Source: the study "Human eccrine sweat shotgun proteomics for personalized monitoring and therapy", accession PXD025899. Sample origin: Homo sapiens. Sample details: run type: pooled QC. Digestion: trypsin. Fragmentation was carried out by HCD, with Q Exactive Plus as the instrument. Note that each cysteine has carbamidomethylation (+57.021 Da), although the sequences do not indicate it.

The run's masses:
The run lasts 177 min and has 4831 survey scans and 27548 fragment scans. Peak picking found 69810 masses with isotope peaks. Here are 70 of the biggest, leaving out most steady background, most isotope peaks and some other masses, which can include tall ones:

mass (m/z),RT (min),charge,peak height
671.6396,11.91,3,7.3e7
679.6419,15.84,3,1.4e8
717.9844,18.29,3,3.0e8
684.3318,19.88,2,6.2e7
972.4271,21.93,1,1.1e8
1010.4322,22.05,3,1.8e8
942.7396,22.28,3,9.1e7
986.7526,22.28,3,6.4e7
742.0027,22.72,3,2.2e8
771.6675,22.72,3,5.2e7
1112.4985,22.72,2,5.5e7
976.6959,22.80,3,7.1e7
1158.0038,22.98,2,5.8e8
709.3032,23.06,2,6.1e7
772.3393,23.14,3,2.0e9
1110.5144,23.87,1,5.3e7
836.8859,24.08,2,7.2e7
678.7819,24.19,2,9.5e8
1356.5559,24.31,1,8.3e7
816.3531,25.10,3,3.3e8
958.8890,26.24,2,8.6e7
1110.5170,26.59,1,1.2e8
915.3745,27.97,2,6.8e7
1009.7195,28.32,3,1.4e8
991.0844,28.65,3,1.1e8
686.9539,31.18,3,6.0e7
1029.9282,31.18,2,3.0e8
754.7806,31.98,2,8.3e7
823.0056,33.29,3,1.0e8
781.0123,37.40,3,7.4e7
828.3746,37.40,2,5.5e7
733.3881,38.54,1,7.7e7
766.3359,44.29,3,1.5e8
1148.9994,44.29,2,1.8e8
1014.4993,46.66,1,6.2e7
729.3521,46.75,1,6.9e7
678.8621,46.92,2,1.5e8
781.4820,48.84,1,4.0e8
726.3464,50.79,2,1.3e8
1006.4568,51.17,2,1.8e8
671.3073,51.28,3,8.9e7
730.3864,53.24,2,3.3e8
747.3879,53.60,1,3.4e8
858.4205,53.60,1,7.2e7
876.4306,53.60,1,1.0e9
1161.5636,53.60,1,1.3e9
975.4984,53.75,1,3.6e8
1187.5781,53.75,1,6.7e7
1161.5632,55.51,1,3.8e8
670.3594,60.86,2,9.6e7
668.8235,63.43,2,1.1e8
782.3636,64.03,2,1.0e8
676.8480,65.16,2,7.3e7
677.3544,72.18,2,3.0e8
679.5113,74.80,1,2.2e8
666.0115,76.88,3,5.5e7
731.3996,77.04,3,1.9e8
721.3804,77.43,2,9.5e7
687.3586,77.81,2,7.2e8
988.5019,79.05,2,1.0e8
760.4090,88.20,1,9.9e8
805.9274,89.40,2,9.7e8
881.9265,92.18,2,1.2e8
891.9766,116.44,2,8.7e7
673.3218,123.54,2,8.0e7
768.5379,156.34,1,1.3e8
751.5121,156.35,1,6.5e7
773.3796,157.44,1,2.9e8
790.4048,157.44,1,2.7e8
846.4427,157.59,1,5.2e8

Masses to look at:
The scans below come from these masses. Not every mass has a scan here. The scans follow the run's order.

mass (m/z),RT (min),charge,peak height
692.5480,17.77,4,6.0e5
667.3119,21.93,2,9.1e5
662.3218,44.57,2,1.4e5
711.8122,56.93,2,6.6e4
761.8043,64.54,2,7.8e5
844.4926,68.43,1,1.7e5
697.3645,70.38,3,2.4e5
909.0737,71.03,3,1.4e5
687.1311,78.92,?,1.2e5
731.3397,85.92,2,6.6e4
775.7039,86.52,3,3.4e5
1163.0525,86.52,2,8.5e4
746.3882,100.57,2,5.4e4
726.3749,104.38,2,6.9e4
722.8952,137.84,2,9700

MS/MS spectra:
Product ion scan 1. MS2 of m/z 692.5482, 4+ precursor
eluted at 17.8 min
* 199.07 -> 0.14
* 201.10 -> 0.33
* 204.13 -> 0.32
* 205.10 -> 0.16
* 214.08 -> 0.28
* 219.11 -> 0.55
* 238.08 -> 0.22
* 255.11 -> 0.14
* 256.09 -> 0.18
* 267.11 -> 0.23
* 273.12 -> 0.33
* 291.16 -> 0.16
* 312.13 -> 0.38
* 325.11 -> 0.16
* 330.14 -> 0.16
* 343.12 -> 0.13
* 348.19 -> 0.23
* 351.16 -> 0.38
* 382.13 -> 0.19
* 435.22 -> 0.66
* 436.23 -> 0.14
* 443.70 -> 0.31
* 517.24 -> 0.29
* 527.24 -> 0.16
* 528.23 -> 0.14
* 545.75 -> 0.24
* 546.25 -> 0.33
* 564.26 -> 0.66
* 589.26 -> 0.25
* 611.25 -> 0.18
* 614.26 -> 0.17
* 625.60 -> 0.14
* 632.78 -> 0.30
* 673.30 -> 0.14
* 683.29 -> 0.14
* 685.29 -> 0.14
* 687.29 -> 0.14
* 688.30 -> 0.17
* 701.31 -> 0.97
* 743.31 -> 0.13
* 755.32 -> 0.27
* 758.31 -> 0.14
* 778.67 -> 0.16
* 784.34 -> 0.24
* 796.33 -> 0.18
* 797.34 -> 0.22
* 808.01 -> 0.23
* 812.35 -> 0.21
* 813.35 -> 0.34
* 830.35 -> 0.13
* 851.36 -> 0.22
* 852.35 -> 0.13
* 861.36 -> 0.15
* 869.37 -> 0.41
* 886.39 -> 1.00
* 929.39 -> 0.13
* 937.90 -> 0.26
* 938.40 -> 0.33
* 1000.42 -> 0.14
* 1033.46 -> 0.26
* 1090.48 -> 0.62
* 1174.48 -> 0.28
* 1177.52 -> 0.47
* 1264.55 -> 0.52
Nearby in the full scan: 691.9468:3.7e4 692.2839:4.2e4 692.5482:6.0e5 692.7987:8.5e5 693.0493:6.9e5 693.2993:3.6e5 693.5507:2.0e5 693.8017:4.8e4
Ions assigned: 204.13 y2, 291.16 y3, 348.19 y4, 435.22 y5, 564.26 y6, 701.31 y7, 351.16 y7(2+), 886.39 y9, 443.70 y9(2+), 1033.46 y10, 517.24 y10(2+), 1090.48 y11, 545.75 y11(2+), 1177.52 y12, 589.26 y12(2+), 1264.55 y13, 632.78 y13(2+), 797.34 y17(2+), 869.37 y19(2+), 937.90 y20(2+), 625.60 y20(3+), 687.29 y22(3+), 755.32 y24(3+), 784.34 y25(3+), 813.35 y26(3+), 330.14 b4, 1174.48 b13, 546.25 y6-H2O, 812.35 y8-NH3, 929.39 y20-NH3(2+), 312.13 b4-H2O, 743.31 b17-H2O(2+), 688.30 precursor-NH3(4+), 205.10 internal-GF, 255.11 internal-SGQ-H2O, 267.11 internal-HE, 273.12 internal-SGQ, 938.40 y20(2+) iso1
Top hit: GSGQSSGFGQHGSGSGQSSGFGQHESGSGK, confident

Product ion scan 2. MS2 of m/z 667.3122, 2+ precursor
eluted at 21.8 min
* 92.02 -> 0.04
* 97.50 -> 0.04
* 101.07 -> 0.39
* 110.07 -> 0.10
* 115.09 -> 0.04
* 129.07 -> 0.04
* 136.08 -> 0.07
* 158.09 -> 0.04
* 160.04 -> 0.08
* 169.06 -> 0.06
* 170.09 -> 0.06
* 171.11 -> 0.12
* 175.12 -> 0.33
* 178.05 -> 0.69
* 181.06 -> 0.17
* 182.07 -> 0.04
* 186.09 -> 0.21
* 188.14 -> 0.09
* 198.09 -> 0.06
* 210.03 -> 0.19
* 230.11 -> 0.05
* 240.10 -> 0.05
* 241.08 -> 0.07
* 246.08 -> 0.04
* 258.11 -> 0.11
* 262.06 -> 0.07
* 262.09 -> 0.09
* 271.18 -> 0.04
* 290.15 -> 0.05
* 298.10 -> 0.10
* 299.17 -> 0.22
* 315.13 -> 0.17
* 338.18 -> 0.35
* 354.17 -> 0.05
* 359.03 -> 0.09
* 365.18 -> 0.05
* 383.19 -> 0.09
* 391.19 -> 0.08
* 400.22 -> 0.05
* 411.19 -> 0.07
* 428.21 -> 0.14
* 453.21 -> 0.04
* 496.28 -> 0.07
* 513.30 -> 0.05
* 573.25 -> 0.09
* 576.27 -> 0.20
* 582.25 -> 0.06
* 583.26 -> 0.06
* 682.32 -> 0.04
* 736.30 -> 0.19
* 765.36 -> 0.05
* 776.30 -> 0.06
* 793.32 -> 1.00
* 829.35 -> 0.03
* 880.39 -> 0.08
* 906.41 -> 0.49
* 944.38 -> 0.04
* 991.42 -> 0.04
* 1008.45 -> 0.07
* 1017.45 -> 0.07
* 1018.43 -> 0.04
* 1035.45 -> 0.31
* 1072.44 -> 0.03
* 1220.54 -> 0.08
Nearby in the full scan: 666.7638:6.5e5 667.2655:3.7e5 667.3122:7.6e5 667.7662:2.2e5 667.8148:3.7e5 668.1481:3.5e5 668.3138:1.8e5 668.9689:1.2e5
Ions assigned: 175.12 y1, 290.15 y2, 391.19 y3, 576.27 y5, 736.30 y6, 793.32 y7, 906.41 y8, 1035.45 y9, 1220.54 y11, 171.11 b2, 299.17 b3, 428.21 b4, 158.09 y1-NH3, 776.30 y7-NH3, 1017.45 y9-H2O, 1018.43 y9-NH3, 573.25 y10-H2O(2+), 411.19 b4-NH3, 271.18 a3, 400.22 a4, 186.09 internal-GQ, 230.11 internal-QT, 240.10 internal-QE-H2O, 258.11 internal-QE, 315.13 internal-GQE, 101.07 imm(Q)
Top hit: LGQELGCGQTDR, confident

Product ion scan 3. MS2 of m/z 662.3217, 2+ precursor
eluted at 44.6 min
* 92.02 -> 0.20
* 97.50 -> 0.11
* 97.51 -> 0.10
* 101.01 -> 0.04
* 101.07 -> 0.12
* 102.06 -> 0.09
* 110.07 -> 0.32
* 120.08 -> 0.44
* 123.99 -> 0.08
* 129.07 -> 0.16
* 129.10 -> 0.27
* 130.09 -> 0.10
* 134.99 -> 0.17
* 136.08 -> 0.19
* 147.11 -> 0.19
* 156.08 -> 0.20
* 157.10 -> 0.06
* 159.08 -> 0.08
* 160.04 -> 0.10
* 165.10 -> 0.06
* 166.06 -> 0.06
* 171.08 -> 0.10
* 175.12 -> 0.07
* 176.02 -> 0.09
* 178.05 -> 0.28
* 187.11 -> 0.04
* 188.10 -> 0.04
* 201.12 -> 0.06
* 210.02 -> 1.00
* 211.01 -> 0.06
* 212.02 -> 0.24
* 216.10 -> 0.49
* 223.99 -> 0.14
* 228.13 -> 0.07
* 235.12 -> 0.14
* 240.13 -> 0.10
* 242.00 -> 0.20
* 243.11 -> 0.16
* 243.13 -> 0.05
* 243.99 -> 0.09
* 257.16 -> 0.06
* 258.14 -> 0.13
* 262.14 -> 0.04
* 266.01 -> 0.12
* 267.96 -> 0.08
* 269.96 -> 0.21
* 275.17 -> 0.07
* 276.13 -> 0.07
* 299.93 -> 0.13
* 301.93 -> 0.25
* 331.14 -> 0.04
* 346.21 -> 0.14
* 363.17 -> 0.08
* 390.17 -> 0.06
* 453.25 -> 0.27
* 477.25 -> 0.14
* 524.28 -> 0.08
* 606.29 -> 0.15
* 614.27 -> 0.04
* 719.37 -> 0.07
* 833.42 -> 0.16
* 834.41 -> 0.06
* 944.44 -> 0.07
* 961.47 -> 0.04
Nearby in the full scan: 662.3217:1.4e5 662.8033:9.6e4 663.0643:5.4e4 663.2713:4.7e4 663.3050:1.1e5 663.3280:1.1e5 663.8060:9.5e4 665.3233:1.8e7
Ions assigned: 147.11 y1, 275.17 y2, 346.21 y3, 477.25 y4, 606.29 y5, 719.37 y6, 833.42 y7, 961.47 y8, 216.10 b2, 363.17 b3, 129.10 y1-H2O, 130.09 y1-NH3, 257.16 y2-H2O, 258.14 y2-NH3, 944.44 y8-NH3, 188.10 a2, 331.14 internal-MAQ, 101.07 imm(Q), 102.06 imm(E), 120.08 imm(F)
Top hit: TNFQNLEMAQK, confident

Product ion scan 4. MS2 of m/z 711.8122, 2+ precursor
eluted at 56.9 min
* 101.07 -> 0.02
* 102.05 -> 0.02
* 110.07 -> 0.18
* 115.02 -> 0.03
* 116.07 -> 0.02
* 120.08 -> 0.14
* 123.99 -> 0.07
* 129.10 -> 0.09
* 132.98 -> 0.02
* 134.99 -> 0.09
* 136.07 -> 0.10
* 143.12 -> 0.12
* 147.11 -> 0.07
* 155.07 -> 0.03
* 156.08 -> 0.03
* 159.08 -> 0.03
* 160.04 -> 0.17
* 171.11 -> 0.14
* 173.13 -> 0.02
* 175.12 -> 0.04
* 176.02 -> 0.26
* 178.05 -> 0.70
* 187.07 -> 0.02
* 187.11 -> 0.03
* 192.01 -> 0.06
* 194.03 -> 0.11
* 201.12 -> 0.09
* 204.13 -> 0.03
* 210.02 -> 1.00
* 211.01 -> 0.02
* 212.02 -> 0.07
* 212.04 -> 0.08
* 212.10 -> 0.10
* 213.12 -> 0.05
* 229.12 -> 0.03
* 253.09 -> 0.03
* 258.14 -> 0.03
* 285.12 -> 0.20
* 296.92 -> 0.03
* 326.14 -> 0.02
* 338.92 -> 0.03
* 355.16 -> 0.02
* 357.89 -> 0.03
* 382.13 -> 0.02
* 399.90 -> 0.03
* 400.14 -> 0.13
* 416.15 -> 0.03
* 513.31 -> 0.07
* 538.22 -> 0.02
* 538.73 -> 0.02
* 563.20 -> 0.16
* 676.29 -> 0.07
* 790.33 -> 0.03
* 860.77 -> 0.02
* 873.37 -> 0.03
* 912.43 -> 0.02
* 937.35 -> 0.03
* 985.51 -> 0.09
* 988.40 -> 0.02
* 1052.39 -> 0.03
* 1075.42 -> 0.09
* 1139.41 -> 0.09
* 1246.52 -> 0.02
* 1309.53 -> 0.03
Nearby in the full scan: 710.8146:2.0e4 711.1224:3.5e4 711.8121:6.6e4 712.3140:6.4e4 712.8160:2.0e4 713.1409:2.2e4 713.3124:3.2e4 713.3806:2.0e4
Ions assigned: 285.12 y2, 400.14 y3, 563.20 y4, 676.29 y5, 790.33 y6, 1052.39 y8, 1139.41 y9, 1309.53 y11, 171.11 b2, 382.13 y3-H2O, 873.37 y7-CH4SO, 988.40 y8-CH4SO, 1075.42 y9-CH4SO, 143.12 a2, 258.14 internal-GLS, 416.15 internal-YDH, 102.05 imm(E), 110.07 imm(H), 136.07 imm(Y)
Top hit: LGLSDM(ox)NLYDHE, confident

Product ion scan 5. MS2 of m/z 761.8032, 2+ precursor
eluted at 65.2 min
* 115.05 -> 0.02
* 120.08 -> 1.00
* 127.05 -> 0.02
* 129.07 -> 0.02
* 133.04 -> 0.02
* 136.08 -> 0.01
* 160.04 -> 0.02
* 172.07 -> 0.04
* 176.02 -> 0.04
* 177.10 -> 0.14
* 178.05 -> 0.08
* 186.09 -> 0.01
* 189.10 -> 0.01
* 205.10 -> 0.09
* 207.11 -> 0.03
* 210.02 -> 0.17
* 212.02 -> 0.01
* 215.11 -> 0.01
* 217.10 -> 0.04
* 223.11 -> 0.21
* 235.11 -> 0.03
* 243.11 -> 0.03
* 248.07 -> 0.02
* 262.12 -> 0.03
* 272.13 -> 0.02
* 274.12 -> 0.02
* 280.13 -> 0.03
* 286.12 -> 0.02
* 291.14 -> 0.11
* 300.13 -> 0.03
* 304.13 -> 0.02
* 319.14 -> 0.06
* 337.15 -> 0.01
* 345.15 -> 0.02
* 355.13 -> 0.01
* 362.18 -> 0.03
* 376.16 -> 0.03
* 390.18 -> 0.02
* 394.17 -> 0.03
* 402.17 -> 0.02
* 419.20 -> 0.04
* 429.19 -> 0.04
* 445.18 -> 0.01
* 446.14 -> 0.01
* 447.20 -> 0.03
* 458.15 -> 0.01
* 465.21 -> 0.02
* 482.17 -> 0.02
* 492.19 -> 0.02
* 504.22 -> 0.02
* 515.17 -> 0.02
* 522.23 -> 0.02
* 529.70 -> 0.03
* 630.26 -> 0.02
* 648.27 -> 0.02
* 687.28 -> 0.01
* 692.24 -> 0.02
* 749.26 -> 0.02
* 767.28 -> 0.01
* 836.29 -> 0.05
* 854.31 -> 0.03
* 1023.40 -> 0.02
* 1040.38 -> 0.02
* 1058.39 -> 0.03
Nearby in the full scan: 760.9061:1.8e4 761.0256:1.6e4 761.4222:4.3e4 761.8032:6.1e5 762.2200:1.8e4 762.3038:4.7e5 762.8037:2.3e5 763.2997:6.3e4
Ions assigned: 223.11 y2, 280.13 y3, 337.15 y4, 394.17 y5, 465.21 y6, 522.23 y7, 235.11 b2, 482.17 b4, 767.28 b9, 854.31 b10, 1058.39 b12, 205.10 y2-H2O, 262.12 y3-H2O, 319.14 y4-H2O, 217.10 b2-H2O, 304.13 b3-H2O, 692.24 b8-H2O, 749.26 b9-H2O, 836.29 b10-H2O, 1040.38 b12-H2O, 207.11 a2, 115.05 internal-GG, 129.07 internal-GA, 172.07 internal-GGG, 186.09 internal-GAG, 243.11 internal-GAGG, 248.07 internal-SC, 120.08 imm(F), 133.04 imm(C(cam))
Top hit: FSSCGGGGGSFGAGGGFG, confident

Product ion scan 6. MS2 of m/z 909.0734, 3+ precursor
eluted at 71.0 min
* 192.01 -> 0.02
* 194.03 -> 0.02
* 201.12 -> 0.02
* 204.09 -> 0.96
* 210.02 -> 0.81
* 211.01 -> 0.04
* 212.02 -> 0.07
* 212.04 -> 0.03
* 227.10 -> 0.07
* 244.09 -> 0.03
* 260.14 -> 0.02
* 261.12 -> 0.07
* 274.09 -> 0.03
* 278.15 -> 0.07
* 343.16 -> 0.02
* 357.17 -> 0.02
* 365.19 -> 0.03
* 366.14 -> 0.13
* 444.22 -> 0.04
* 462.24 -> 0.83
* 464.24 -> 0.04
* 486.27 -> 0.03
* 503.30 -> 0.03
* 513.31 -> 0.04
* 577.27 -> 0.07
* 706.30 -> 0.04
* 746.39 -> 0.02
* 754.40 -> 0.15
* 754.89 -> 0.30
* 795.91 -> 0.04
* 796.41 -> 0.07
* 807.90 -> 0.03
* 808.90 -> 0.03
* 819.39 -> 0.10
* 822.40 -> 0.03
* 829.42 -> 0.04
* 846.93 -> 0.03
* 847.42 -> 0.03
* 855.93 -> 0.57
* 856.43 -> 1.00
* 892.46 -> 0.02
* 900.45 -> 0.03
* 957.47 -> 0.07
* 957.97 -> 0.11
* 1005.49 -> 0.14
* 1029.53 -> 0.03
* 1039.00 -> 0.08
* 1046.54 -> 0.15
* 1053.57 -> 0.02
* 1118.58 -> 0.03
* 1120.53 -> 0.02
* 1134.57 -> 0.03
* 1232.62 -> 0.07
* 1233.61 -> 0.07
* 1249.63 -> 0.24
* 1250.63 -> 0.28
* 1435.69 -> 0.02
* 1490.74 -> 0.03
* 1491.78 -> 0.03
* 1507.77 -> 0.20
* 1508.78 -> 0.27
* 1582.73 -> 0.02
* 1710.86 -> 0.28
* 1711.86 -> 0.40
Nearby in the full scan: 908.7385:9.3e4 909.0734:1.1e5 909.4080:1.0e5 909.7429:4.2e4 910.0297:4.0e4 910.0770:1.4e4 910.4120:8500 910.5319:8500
Ions assigned: 278.15 y2, 365.19 y3, 462.24 y4, 577.27 y5, 706.30 y6, 819.39 y7, 1005.49 y9, 1118.58 y10, 1232.62 y11, 503.30 b4, 1046.54 b9, 260.14 y2-H2O, 444.22 y4-H2O, 900.45 y8-H2O, 486.27 b4-NH3, 1029.53 b9-NH3, 204.09 ox HexNAc, 366.14 ox HexHexNAc, 754.40 Y0(2+), 855.93 Y1(2+), 957.47 Y2(2+), 1507.77 Y0, 1710.86 Y1, 201.12 internal-LS, 754.89 Y0(2+) iso1, 856.43 Y1(2+) iso1, 957.97 Y2(2+) iso1, 1508.78 Y0 iso1, 1711.86 Y1 iso1
Top hit: KFN(HexNAc2Hex5)LSVIEDPSMK picked at isotope +1, probable

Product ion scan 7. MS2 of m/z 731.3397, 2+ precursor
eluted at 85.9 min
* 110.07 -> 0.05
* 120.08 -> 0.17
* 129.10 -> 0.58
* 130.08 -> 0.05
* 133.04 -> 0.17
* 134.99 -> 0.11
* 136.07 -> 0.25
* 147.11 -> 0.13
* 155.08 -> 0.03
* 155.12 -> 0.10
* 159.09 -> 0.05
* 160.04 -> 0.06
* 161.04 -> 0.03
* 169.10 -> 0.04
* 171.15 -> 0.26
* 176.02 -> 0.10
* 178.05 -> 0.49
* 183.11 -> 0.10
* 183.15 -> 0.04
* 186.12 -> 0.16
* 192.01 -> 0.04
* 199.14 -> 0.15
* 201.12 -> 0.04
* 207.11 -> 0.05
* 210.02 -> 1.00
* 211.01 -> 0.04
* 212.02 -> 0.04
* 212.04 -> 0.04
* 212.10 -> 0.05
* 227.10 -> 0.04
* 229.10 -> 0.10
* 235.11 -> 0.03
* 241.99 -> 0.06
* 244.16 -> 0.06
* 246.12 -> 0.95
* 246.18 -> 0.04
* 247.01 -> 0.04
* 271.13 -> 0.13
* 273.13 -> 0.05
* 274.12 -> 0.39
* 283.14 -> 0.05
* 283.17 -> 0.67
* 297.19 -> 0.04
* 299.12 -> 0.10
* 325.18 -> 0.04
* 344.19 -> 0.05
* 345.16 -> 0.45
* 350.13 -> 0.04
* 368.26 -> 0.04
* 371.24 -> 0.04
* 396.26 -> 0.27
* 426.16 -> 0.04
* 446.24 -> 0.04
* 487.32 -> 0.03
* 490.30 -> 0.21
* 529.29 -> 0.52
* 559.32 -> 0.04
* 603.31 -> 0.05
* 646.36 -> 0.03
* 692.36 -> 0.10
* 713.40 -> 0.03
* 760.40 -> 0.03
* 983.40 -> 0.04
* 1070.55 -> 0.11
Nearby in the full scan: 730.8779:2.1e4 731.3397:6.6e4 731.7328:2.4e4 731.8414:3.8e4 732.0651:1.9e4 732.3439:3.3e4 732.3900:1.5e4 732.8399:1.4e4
Ions assigned: none
Top hit: unassigned

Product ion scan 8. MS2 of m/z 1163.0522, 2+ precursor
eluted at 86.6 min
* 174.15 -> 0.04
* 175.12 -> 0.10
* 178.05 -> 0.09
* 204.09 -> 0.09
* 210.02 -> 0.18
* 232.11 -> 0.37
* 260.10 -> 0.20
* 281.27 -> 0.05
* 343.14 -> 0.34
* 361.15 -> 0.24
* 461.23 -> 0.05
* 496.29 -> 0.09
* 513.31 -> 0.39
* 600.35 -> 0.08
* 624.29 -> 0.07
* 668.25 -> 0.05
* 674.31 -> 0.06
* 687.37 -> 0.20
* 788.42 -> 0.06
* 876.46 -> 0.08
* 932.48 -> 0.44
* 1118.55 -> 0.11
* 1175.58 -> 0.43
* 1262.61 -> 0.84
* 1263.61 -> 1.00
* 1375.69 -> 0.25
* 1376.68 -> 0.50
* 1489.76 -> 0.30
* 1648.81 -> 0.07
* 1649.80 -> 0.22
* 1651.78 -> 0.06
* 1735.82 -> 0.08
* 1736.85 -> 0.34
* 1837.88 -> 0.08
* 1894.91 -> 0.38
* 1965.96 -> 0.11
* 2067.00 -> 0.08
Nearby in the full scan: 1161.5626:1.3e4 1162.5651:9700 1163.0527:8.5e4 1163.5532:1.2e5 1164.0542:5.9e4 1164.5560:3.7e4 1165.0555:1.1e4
Ions assigned: 175.12 y1, 513.31 y4, 600.35 y5, 687.37 y6, 788.42 y7, 932.48 y9, 1118.55 y10, 1175.58 y11, 1262.61 y12, 1375.69 y13, 1648.81 y15, 260.10 b2, 361.15 b3, 496.29 y4-NH3, 343.14 b3-H2O, 232.11 a2, 1263.61 y12 iso1
Top hit: CVTAGTSCLISGWGSTSSPQLR, confident

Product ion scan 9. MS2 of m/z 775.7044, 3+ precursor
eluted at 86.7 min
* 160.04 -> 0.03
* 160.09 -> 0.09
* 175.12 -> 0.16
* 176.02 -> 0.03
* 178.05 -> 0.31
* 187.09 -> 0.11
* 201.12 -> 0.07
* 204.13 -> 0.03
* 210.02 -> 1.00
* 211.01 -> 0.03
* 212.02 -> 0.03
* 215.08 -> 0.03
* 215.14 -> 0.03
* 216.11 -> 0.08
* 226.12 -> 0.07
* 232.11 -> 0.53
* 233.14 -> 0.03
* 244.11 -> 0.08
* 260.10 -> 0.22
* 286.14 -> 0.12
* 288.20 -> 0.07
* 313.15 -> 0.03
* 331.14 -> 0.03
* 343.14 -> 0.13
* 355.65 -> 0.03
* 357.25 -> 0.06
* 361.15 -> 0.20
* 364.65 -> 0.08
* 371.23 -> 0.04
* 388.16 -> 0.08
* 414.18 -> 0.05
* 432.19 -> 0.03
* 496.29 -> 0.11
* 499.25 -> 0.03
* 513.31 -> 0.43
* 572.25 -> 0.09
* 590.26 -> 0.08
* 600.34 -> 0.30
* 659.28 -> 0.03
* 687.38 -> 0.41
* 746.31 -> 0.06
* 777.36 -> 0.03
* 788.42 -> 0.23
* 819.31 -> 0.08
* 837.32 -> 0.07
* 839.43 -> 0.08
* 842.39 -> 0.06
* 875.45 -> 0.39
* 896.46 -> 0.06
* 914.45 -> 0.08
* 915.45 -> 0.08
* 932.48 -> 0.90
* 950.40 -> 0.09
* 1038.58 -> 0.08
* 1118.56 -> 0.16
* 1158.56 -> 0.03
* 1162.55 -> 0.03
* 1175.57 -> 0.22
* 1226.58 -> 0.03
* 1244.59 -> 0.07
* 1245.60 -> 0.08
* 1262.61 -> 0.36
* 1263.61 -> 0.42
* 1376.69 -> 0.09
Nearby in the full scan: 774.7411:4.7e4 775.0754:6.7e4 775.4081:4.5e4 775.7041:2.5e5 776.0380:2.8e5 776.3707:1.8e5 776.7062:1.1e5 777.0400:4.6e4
The same neutral mass as scan 8, at another charge and at about the same time. Shared peaks include that scan's y4, y5, y6, y7, y9, y10, y11 and y12.
Ions assigned: 175.12 y1, 288.20 y2, 513.31 y4, 600.34 y5, 687.38 y6, 788.42 y7, 875.45 y8, 932.48 y9, 1118.56 y10, 1175.57 y11, 1262.61 y12, 260.10 b2, 361.15 b3, 432.19 b4, 590.26 b6, 837.32 b8, 950.40 b9, 496.29 y4-NH3, 914.45 y9-H2O, 915.45 y9-NH3, 1158.56 y11-NH3, 1244.59 y12-H2O, 343.14 b3-H2O, 414.18 b4-H2O, 572.25 b6-H2O, 659.28 b7-H2O, 819.31 b8-H2O, 232.11 a2, 201.12 internal-VT, 216.11 internal-GW-CO, 226.12 internal-PQ, 244.11 internal-GW, 313.15 internal-SPQ, 331.14 internal-SGW, 388.16 internal-SGWG, 1245.60 y12-H2O iso1, 1263.61 y12 iso1
Top hit: CVTAGTSCLISGWGSTSSPQLR, confident

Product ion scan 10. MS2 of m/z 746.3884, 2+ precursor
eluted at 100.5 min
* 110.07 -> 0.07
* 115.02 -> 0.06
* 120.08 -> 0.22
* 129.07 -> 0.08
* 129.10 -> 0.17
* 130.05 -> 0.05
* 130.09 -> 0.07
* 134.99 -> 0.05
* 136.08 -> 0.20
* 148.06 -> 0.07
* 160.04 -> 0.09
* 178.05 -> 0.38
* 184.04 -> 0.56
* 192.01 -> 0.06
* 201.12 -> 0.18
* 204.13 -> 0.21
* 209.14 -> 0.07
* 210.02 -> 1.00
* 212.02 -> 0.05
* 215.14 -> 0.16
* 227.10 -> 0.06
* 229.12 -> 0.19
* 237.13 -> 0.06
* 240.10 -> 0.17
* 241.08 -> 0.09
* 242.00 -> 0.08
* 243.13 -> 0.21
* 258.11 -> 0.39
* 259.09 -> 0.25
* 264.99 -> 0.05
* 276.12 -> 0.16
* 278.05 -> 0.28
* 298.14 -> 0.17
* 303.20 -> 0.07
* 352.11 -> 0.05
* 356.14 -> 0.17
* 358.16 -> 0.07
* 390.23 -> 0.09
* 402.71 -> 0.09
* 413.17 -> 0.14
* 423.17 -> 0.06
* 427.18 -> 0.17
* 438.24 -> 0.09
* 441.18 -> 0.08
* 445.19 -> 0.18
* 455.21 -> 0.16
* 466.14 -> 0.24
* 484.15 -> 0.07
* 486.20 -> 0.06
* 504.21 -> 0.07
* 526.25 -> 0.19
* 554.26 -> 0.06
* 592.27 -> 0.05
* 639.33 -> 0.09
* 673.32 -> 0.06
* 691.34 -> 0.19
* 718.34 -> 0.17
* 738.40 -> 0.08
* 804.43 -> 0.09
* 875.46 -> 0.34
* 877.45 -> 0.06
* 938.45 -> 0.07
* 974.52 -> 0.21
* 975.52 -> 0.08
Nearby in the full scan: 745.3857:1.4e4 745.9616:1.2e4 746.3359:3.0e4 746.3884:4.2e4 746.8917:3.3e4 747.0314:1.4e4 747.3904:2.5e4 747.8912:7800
Ions assigned: 148.06 y1, 276.12 y2, 237.13 b2, 592.27 b5, 691.34 b6, 804.43 b7, 402.71 b7(2+), 875.46 b8, 438.24 b8(2+), 974.52 b9, 130.05 y1-H2O, 258.11 y2-H2O, 259.09 y2-NH3, 673.32 b6-H2O, 209.14 a2, 356.14 internal-PEE, 358.16 internal-EEV, 455.21 internal-VPEE, 639.33 internal-PEEVLA, 110.07 imm(H)
Top hit: HVPEEVLAVLEQE, confident

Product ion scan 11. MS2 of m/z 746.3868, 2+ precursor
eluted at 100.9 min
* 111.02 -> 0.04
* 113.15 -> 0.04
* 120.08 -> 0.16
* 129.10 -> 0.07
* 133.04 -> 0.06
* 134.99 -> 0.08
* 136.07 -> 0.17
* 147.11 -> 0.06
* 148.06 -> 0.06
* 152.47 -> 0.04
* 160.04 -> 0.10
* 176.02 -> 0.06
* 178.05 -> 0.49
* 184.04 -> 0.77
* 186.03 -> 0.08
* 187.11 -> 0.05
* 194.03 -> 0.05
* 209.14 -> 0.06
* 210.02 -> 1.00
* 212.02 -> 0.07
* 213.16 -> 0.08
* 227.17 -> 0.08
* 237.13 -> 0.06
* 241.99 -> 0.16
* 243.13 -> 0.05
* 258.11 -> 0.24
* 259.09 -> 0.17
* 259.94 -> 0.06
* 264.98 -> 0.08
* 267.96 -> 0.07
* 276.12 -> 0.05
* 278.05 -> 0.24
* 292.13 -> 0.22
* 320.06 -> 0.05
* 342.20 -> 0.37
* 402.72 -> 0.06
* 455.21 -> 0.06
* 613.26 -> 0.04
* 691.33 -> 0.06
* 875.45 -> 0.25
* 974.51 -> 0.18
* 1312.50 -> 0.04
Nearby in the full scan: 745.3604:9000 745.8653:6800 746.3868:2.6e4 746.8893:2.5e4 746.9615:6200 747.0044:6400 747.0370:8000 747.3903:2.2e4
The same precursor as scan 10 and at about the same time. The peaks in common include scan 10's b2, b6, b7(2+), b8, b9, y1 and y2.
Ions assigned: 148.06 y1, 276.12 y2, 237.13 b2, 691.33 b6, 402.72 b7(2+), 875.45 b8, 974.51 b9, 258.11 y2-H2O, 259.09 y2-NH3, 209.14 a2
Top hit: HVPEEVLAVLEQE, confident

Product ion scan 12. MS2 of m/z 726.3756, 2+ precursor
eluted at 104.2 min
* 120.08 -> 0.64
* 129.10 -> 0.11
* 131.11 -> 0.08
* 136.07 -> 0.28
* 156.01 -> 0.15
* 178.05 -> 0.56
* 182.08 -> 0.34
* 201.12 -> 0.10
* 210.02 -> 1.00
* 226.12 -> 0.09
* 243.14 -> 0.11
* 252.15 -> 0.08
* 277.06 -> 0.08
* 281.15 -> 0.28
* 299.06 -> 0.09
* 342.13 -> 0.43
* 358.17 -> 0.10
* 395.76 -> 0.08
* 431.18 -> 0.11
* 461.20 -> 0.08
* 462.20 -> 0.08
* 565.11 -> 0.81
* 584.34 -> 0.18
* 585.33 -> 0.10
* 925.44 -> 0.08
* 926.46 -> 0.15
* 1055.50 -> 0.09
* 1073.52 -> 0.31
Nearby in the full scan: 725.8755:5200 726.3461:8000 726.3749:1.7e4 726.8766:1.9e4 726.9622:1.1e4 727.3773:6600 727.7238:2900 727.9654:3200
Ions assigned: 182.08 y1, 281.15 y2, 243.14 b2, 358.17 b3, 584.34 b5, 226.12 b2-NH3, 1055.50 b9-NH3, 342.13 internal-PED, 120.08 imm(F), 136.07 imm(Y)
Top hit: NKDLLPEDFVVY, probable

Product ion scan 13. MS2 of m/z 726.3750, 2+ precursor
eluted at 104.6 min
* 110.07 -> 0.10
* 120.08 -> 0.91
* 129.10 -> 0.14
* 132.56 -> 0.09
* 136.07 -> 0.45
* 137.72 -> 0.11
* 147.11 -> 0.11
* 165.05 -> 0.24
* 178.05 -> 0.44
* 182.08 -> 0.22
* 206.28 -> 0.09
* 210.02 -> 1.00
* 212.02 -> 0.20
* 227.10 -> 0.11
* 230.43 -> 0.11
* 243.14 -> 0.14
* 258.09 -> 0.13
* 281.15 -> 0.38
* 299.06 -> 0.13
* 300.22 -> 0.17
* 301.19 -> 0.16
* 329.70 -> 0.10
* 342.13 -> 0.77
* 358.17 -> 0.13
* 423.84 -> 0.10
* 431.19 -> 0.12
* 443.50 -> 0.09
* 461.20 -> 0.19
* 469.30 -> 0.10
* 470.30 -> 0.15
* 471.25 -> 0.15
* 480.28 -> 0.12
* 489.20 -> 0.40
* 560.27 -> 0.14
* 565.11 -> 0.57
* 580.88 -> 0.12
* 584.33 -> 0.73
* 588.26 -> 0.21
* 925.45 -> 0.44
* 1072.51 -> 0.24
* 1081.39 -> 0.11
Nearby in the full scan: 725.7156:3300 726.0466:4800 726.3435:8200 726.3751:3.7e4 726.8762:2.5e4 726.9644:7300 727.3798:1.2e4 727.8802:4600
The same precursor as scan 12 and at about the same time. Shared peaks include scan 12's b2, b3, b5, y1 and y2.
Ions assigned: 182.08 y1, 281.15 y2, 243.14 b2, 358.17 b3, 471.25 b4, 584.33 b5, 925.45 b8, 1072.51 b9, 342.13 internal-PED, 470.30 internal-KDLL, 489.20 internal-PEDF, 588.26 internal-PEDFV, 120.08 imm(F), 136.07 imm(Y)
Top hit: NKDLLPEDFVVY, confident

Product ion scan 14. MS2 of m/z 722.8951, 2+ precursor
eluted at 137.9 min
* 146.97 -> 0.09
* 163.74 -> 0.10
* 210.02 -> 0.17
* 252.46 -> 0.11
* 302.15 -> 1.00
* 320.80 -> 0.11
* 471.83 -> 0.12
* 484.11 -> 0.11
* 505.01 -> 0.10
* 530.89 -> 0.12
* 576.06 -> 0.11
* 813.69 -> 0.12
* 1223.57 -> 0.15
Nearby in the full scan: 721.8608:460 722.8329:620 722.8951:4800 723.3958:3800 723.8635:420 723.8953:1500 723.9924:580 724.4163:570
Ions assigned: 302.15 y2
Top hit: VTASGFPVILSAPW, possible

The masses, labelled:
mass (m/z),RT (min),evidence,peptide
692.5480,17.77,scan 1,GSGQSSGFGQHGSGSGQSSGFGQHESGSGK
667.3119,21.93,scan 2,LGQELGCGQTDR
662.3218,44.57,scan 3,TNFQNLEMAQK
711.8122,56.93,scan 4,LGLSDM(ox)NLYDHE
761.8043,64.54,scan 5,FSSCGGGGGSFGAGGGFG
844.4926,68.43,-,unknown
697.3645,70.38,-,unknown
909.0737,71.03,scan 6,KFN(HexNAc2Hex5)LSVIEDPSMK picked at isotope +1
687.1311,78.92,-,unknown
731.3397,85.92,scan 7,unknown
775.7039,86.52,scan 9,CVTAGTSCLISGWGSTSSPQLR
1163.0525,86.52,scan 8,CVTAGTSCLISGWGSTSSPQLR
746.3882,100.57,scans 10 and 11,HVPEEVLAVLEQE
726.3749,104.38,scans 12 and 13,NKDLLPEDFVVY
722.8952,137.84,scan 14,VTASGFPVILSAPW (uncertain)